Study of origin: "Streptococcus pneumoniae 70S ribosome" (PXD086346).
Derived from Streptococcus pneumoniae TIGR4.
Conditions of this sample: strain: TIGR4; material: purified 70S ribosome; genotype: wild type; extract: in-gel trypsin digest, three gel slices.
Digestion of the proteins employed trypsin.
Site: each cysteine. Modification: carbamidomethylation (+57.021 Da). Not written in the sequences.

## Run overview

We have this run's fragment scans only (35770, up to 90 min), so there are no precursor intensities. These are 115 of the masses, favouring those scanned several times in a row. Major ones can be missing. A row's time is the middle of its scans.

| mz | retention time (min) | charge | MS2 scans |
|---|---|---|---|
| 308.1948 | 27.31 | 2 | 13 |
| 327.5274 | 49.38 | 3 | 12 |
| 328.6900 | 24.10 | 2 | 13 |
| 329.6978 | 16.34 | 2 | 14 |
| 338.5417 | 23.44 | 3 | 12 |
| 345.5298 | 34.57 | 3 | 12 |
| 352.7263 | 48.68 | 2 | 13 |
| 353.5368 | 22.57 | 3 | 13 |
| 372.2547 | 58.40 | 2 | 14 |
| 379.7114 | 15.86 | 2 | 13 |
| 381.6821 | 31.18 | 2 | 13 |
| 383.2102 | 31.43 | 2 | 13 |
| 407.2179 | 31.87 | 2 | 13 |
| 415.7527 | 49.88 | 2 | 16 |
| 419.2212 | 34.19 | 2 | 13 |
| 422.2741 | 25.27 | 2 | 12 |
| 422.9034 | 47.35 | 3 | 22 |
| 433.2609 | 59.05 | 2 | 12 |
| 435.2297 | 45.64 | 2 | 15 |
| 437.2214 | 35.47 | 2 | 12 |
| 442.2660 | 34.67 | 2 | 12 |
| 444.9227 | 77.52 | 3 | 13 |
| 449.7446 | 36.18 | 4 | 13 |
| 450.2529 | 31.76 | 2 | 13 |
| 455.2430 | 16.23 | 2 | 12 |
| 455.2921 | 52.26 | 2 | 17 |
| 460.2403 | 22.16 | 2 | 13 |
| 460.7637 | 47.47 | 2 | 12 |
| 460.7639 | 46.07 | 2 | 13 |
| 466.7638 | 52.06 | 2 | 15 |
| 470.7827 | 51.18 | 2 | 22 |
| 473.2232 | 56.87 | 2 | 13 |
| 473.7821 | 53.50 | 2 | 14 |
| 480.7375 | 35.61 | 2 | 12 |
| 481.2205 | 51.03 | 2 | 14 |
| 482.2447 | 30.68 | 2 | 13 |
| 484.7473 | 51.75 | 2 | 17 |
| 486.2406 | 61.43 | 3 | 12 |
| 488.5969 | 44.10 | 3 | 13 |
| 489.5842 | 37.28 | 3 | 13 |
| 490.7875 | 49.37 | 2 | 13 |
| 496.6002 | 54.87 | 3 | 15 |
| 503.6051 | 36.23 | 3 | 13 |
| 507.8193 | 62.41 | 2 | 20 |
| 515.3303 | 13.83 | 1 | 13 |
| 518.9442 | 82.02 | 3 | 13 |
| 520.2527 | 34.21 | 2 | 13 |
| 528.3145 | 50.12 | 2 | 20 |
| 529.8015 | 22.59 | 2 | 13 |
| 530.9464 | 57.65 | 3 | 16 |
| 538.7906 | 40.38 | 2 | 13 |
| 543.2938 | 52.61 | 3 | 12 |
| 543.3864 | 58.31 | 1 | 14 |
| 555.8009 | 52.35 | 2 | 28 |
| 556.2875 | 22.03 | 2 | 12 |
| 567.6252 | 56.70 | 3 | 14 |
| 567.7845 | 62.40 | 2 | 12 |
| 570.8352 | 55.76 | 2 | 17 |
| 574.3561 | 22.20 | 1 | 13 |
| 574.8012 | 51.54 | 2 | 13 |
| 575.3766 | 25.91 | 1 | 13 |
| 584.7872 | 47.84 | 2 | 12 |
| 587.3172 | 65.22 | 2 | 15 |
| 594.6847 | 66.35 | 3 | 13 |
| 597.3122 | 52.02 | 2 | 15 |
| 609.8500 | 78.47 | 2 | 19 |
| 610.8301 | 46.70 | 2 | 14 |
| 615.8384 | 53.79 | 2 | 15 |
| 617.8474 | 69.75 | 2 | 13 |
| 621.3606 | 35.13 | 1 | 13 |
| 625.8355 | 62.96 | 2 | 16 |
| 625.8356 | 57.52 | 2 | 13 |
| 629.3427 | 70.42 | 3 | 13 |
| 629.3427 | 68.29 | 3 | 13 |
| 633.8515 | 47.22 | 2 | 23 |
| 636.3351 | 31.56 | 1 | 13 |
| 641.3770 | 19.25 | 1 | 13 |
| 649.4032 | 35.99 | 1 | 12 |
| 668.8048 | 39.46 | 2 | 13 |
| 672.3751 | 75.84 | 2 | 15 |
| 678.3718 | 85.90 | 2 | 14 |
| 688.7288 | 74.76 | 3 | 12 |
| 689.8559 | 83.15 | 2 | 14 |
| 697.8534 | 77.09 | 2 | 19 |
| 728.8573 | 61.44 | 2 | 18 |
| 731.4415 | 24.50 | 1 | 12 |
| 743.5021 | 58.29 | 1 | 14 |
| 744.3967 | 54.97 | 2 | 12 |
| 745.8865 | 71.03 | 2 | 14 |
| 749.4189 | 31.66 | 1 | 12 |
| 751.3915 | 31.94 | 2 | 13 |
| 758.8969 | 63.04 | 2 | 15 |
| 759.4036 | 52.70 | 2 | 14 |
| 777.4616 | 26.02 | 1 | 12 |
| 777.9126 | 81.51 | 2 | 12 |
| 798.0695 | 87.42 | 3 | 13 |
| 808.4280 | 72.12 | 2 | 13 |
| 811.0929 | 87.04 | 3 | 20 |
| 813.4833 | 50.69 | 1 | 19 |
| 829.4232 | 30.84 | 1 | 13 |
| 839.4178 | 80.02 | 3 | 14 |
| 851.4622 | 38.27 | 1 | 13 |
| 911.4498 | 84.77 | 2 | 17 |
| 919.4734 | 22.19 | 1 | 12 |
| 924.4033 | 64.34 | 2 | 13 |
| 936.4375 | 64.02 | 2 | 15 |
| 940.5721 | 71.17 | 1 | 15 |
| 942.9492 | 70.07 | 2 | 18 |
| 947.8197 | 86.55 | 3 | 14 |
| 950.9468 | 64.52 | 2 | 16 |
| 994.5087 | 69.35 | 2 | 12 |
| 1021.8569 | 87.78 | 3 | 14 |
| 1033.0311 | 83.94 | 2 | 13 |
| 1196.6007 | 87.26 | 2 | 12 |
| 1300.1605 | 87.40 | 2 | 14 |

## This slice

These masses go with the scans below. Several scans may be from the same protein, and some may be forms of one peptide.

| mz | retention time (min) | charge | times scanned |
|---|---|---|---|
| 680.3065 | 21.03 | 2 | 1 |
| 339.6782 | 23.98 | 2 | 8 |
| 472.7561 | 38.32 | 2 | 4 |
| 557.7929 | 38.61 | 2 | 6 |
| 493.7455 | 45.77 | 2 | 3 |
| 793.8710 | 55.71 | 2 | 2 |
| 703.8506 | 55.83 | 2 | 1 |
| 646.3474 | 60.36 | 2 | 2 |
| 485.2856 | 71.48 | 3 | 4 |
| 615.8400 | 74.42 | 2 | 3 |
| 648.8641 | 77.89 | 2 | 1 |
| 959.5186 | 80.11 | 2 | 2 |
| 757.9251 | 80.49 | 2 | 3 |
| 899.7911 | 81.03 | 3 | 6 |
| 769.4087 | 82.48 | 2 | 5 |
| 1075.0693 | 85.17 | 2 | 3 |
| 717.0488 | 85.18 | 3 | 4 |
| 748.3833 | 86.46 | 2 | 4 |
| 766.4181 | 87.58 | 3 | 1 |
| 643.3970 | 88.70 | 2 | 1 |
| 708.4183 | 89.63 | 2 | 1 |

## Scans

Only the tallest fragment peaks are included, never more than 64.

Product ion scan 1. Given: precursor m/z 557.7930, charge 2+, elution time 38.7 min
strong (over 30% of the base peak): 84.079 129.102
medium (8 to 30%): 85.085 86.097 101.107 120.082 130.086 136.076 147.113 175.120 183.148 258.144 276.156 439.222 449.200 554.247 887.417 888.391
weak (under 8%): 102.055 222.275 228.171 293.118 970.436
Peptide matches:
1. KVGLYDYEK - 99%
What each peak is: immonium L/I (86.10), a1 (101.11), immonium E (102.06), y1-H2O (129.10), y1-NH3 (130.09), immonium Y (136.08), y1 (147.11), b2 (228.17), y2-H2O (258.14), y2 (276.16), y3 (439.22), internal-GLYD (449.20), y4 (554.25), y7 (887.42)

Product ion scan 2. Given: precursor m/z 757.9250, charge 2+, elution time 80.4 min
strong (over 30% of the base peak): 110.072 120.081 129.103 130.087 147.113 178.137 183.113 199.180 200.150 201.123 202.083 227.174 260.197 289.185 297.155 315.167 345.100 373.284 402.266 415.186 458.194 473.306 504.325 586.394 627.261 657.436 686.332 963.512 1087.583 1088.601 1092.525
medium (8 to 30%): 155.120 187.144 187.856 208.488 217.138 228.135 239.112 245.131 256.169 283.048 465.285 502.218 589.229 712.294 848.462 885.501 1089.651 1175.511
Peptide matches:
1. ISNLSDDLALALAAK - 99%
What each peak is: y1-H2O (129.10), y1-NH3 (130.09), y1 (147.11), b2-H2O (183.11), b2 (201.12), y3 (289.19), b3-H2O (297.16), b3 (315.17), y4 (402.27), y5 (473.31), y6 (586.39), y7 (657.44), y11 (1087.58)

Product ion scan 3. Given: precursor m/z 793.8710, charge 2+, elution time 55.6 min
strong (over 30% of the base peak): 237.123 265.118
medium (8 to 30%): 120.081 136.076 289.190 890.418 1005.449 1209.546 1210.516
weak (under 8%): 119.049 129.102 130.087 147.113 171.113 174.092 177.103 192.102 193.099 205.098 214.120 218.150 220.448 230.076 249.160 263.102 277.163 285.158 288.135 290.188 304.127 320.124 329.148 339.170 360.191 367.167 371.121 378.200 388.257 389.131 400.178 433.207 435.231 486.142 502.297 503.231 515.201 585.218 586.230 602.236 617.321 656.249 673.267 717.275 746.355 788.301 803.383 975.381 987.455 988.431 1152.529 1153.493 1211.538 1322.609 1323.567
Peptide matches:
1. TYLGFDSGEDNVAAK - 99%
What each peak is: immonium F (120.08), y1-H2O (129.10), y1-NH3 (130.09), immonium Y (136.08), y1 (147.11), internal-LG (171.11), internal-GF-CO (177.10), internal-GF (205.10), internal-NV (214.12), y2 (218.15), internal-DN (230.08), a2 (237.12), internal-FD (263.10), b2 (265.12), internal-NVA (285.16), y3 (289.19), internal-GFD (320.12), internal-DNV (329.15), b3-H2O (360.19), b3 (378.20), y4 (388.26), internal-DSGE (389.13), internal-LGFD (433.21), b4 (435.23), y5 (502.30), y10^2 (503.23), y6 (617.32), y7 (746.36), y8 (803.38), y9 (890.42), y10-H2O (987.46), y10-NH3 (988.43), y10 (1005.45), y11 (1152.53), y12 (1209.55), y13 (1322.61)

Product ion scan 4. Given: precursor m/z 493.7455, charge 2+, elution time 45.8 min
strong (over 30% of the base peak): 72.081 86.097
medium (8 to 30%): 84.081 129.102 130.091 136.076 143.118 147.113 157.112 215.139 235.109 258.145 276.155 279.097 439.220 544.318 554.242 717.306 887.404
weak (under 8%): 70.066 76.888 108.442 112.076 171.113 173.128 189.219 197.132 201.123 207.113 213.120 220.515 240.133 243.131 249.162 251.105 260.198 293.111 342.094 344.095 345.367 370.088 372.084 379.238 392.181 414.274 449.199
Against scan 1, the neutral mass is about 128.10 Da lighter. The peaks in common include that scan's y1, y2, y3, y4 and y7.
Peptide matches:
1. VGLYDYEK - 99%
What each peak is: immonium V (72.08), immonium K-NH3 (84.08), immonium L/I (86.10), a2 (129.10), immonium Y (136.08), internal-GL-CO (143.12), y1 (147.11), internal-GL (171.11), internal-YD-CO (251.11), y2-H2O (258.15), y2 (276.16), internal-YD (279.10), internal-YE (293.11), internal-LYD (392.18), y3 (439.22), internal-GLYD (449.20), y4 (554.24), y5 (717.31), y7 (887.40)

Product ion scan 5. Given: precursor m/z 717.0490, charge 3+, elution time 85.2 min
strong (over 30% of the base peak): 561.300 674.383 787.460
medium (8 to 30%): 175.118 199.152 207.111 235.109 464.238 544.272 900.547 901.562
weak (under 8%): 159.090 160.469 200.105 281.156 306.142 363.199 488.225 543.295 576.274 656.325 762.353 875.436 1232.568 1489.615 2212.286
Peptide matches:
1. YAAAQAWLTDSALIIPTTSR - 99%
What each peak is: immonium W (159.09), y1 (175.12), a2 (207.11), b2 (235.11), y5^2 (281.16), b3 (306.14), y3 (363.20), y4 (464.24), y5-H2O (543.30), y5-NH3 (544.27), y5 (561.30), b6 (576.27), y6 (674.38), b7 (762.35), y7 (787.46), b8 (875.44), y8 (900.55), b12-NH3 (1232.57)

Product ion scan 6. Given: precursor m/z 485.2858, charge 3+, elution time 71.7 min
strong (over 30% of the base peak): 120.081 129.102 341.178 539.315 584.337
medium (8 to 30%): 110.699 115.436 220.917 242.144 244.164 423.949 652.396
Peptide matches:
1. LPSLQLFAPDKPK - 90%
What each peak is: immonium F (120.08), y1-H2O (129.10), y2 (244.16), b5 (539.32), y5 (584.34), b6 (652.40)

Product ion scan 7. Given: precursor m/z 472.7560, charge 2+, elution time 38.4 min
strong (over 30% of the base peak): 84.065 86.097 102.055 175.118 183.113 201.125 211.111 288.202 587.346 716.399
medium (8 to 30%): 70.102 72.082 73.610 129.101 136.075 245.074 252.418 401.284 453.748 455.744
Peptide matches:
1. EVEDAIIR - 99%
What each peak is: immonium V (72.08), immonium L/I (86.10), a1 (102.06), y1 (175.12), a2 (201.13), b2-H2O (211.11), internal-ED (245.07), y2 (288.20), y3 (401.28), y5 (587.35), y6 (716.40)

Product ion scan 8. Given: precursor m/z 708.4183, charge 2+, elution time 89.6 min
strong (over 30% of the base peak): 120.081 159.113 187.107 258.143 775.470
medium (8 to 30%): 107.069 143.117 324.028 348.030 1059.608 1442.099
Peptide matches:
1. SVAVNGIIASILMK - 90%
What each peak is: a2 (159.11), b2 (187.11), b3 (258.14), y7 (775.47), y10 (1059.61)

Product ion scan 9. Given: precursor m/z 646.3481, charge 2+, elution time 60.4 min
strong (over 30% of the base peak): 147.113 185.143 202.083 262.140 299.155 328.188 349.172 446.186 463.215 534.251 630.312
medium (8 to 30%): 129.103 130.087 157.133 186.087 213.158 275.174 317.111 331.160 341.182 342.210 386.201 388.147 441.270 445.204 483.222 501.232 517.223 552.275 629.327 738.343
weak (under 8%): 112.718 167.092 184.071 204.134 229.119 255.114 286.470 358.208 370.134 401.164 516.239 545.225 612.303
Peptide matches:
1. VIDLIGEGGYAGK - 99%
What each peak is: y1-H2O (129.10), y1-NH3 (130.09), y1 (147.11), y2 (204.13), b2 (213.16), y3 (275.17), b3 (328.19), b4 (441.27), y6 (552.28), y8 (738.34)

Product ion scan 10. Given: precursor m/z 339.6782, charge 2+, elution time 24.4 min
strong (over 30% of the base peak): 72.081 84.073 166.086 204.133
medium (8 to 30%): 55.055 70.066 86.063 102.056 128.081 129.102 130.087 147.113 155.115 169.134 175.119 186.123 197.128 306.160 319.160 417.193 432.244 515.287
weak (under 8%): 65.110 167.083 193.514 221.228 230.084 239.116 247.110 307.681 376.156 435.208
Peptide matches: unknown

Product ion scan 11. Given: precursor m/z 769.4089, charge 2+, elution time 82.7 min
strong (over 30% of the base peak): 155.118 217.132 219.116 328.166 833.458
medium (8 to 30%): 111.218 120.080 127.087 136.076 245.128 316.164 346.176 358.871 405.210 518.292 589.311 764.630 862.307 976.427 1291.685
Peptide matches:
1. M(ox)VPFTIPFALSGNK - 90%
What each peak is: immonium F (120.08), internal-PF-CO (217.13), a2 (219.12), internal-PF (245.13), a3 (316.16), internal-PFT-H2O (328.17), internal-PFT (346.18), y4 (405.21), y5 (518.29), y11-NH3^2 (589.31), y8 (833.46), y12 (1291.69)

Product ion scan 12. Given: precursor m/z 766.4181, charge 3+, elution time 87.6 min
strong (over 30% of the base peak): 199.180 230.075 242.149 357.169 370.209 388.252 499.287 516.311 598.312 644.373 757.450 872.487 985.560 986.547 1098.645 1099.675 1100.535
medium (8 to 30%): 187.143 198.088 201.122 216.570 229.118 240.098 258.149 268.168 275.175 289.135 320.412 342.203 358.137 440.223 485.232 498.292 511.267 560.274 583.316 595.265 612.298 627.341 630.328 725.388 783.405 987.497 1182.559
Peptide matches:
1. QSLEATLGADNVIIDIQQLQK - 90%
What each peak is: b2-H2O (198.09), internal-SL (201.12), internal-ID (229.12), internal-DN (230.08), internal-IQ (242.15), y2-NH3 (258.15), y2 (275.18), internal-IID (342.20), internal-IQQ (370.21), y3 (388.25), b4-H2O (440.22), internal-DIQQ (485.23), y4-NH3 (499.29), y4 (516.31), b6-H2O (612.30), y5-NH3 (627.34), y5 (644.37), b7-H2O (725.39), y6 (757.45), y7 (872.49), y8 (985.56), y9 (1098.65), b11 (1100.54), b12-NH3 (1182.56)

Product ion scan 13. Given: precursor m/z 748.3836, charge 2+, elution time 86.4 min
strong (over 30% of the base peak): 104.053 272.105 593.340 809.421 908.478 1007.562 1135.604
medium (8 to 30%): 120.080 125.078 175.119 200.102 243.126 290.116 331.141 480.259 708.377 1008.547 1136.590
Peptide matches:
1. GTMAQVVTDLTGFR - 99%
What each peak is: immonium M (104.05), immonium F (120.08), y1 (175.12), internal-AQ (200.10), b3-H2O (272.11), b3 (290.12), internal-MAQ (331.14), y4 (480.26), y5 (593.34), y6 (708.38), y7 (809.42), y8 (908.48), y9 (1007.56), y10 (1135.60)

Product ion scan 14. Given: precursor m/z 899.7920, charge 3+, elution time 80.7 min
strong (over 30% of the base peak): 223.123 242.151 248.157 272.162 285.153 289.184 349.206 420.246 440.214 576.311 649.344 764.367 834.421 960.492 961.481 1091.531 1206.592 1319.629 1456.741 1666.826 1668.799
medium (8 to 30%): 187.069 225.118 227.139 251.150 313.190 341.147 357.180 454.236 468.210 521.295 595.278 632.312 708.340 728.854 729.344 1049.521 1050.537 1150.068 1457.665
Peptide matches:
1. SALQAEGVQFPIHLDMPVDQTATTK - 99%
What each peak is: internal-EG (187.07), y2 (248.16), internal-IH (251.15), b3 (272.16), internal-GVQ (285.15), y3 (349.21), y4 (420.25), internal-PVDQ (440.21), b5-NH3 (454.24), y5 (521.30), internal-PIHLD (576.31), y11-NH3^2 (595.28), y6-NH3 (632.31), y6 (649.34), y13^2 (728.85), y7 (764.37), y9 (960.49), y19^2 (1049.52), y10 (1091.53), y12 (1319.63), y15 (1666.83)

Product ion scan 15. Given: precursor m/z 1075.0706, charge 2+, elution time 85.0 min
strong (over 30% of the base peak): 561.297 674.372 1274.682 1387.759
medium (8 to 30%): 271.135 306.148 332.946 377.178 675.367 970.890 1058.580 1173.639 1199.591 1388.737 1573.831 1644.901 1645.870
Same neutral mass as scan 5, in a different charge state and at about the same time. The peaks in common include that scan's b3, y5 and y6.
Peptide matches:
1. YAAAQAWLTDSALIIPTTSR - 90%
What each peak is: b3 (306.15), b4 (377.18), y5 (561.30), y6 (674.37), y11 (1173.64), y12 (1274.68), y13 (1387.76), y14 (1573.83), y15 (1644.90)

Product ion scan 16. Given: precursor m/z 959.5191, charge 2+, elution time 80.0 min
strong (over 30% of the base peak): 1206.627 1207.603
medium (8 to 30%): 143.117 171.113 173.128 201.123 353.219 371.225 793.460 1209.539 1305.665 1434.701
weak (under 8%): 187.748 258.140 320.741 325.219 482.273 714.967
Peptide matches:
1. SLIGIEVPNSDIATVSFR - 90%
What each peak is: internal-IG-CO (143.12), internal-IG (171.11), a2 (173.13), b2 (201.12), b4-H2O (353.22), b4 (371.23), y7 (793.46), y11 (1206.63), y12 (1305.67), y13 (1434.70)

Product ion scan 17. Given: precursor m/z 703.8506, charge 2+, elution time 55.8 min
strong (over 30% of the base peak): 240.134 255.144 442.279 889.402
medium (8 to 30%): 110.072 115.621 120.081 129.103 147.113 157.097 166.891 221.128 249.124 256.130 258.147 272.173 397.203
Peptide matches:
1. GVTFISGQGYYSK - 90%
What each peak is: immonium F (120.08), a2 (129.10), y1 (147.11), b2 (157.10), internal-TF-CO (221.13), b3-H2O (240.13), internal-TF (249.12), b3 (258.15), y3 (397.20), y8 (889.40)

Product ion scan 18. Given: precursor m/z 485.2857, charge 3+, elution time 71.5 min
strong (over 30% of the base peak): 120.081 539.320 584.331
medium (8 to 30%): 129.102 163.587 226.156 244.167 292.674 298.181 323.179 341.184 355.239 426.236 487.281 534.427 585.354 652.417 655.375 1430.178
The same precursor as scan 6 and at about the same time. Shared peaks include scan 6's b5, y2 and y5.
Peptide matches:
1. LPSLQLFAPDKPK - 99%
What each peak is: immonium F (120.08), y1-H2O (129.10), y2-H2O (226.16), y2 (244.17), y5^2 (292.67), b3 (298.18), internal-PDK (341.18), y3-NH3 (355.24), internal-PSLQ (426.24), y4 (487.28), b5 (539.32), y5 (584.33), y6 (655.38)

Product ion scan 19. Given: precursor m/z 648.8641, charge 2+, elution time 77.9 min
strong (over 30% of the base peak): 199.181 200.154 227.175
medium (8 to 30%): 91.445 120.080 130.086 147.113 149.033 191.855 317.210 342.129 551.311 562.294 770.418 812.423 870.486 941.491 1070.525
Peptide matches:
1. ILEATFASFGIK - 90%
What each peak is: immonium F (120.08), y1-NH3 (130.09), y1 (147.11), a2 (199.18), b2 (227.18), y5 (551.31), y8 (870.49), y9 (941.49)

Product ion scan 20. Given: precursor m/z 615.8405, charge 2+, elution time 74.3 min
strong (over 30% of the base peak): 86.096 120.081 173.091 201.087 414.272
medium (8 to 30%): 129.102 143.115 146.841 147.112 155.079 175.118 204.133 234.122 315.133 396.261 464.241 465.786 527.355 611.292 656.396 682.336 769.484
Peptide matches:
1. AENFLEIPLGK - 99%
What each peak is: immonium L/I (86.10), immonium F (120.08), y1-H2O (129.10), y1 (147.11), a2 (173.09), b2 (201.09), y2 (204.13), b3 (315.13), y4-H2O (396.26), y4 (414.27), y5 (527.36), y6 (656.40), y7 (769.48)

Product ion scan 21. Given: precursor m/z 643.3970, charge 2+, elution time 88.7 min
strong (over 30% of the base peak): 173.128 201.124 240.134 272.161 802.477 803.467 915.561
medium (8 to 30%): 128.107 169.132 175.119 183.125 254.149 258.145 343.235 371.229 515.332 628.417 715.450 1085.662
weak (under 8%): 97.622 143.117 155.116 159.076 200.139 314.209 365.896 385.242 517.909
Peptide matches:
1. VTGLLSSLLNIR - 99%
What each peak is: internal-TG (159.08), a2 (173.13), y1 (175.12), b2 (201.12), b3-H2O (240.13), internal-TGL-H2O (254.15), b3 (258.15), internal-TGL (272.16), internal-LLS (314.21), a4 (343.24), b4 (371.23), internal-TGLL (385.24), y4 (515.33), y5 (628.42), y6 (715.45), y7 (802.48), y8 (915.56), y10 (1085.66)

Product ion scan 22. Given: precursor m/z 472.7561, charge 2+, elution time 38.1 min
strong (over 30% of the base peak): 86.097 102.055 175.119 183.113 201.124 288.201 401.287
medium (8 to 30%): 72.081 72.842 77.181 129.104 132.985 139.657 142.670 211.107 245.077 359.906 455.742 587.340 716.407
Same precursor as scan 7 and at about the same time. Shared peaks include that scan's y1, y2, y3, y5 and y6.
Peptide matches:
1. EVEDAIIR - 99%
What each peak is: immonium V (72.08), immonium L/I (86.10), a1 (102.06), y1 (175.12), a2 (201.12), b2-H2O (211.11), internal-ED (245.08), y2 (288.20), y3 (401.29), y5 (587.34), y6 (716.41)

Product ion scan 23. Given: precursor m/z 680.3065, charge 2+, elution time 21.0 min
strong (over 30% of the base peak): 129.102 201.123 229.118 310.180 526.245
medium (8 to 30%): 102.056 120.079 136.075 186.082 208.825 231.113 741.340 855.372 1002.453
Peptide matches:
1. VEEFNSQSEYK - 99%
What each peak is: immonium E (102.06), immonium F (120.08), y1-H2O (129.10), immonium Y (136.08), a2 (201.12), b2 (229.12), y2 (310.18), y4 (526.25), y6 (741.34), y7 (855.37), y8 (1002.45)

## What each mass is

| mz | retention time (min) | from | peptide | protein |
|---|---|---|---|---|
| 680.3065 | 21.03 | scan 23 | VEEFNSQSEYK | ftsK |
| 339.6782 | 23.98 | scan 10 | unlabelled | - |
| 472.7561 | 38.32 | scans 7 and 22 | EVEDAIIR | ftsK |
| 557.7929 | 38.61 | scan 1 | KVGLYDYEK | aliA |
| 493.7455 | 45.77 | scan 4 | VGLYDYEK | aliA |
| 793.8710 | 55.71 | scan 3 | TYLGFDSGEDNVAAK | aliA |
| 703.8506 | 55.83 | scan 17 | GVTFISGQGYYSK | DUF2179 domain-containing protein (A0A0H2UPY2) |
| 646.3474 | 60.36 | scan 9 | VIDLIGEGGYAGK | DUF2179 domain-containing protein (A0A0H2UPY2) |
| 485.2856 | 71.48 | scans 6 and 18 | LPSLQLFAPDKPK | ftsK |
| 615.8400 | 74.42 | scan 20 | AENFLEIPLGK | ftsK |
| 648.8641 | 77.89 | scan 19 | ILEATFASFGIK | ftsK |
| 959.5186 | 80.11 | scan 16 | SLIGIEVPNSDIATVSFR | ftsK |
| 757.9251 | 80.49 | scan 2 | ISNLSDDLALALAAK | ftsK |
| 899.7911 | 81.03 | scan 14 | SALQAEGVQFPIHLDMPVDQTATTK | aliA |
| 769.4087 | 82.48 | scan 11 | M(ox)VPFTIPFALSGNK | aliA |
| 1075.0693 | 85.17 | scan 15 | YAAAQAWLTDSALIIPTTSR | aliA |
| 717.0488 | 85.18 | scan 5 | YAAAQAWLTDSALIIPTTSR | aliA |
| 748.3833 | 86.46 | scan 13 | GTMAQVVTDLTGFR | ftsK |
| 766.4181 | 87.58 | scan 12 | QSLEATLGADNVIIDIQQLQK | aliA |
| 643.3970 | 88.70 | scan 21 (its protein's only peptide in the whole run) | VTGLLSSLLNIR | SP_1112 (or a close relative) (rests on one peptide) |
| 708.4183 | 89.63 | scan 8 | SVAVNGIIASILMK | ftsK |

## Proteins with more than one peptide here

- Scans 1, 3, 4, 5, 11, 12, 14 and 15: 7 peptides of Oligopeptide-binding protein AliA (aliA, P35592). These scans cover residues 424-448, 457-477, 527-550, 569-588 and 597-610 of its 660 residues.
- Scans 2, 6, 7, 8, 13, 16, 18, 19, 20, 22 and 23: 9 peptides of DNA translocase FtsK (ftsK, P64166). These scans cover residues 118-131, 300-312, 327-338, 366-380, 392-409, 419-429, 457-470, 541-551 and 575-582 of its 767 residues.
- Scans 9 and 17: 2 peptides of DUF2179 domain-containing protein (SP_1111, A0A0H2UPY2). These scans cover residues 186-198 and 221-233 of its 282 residues.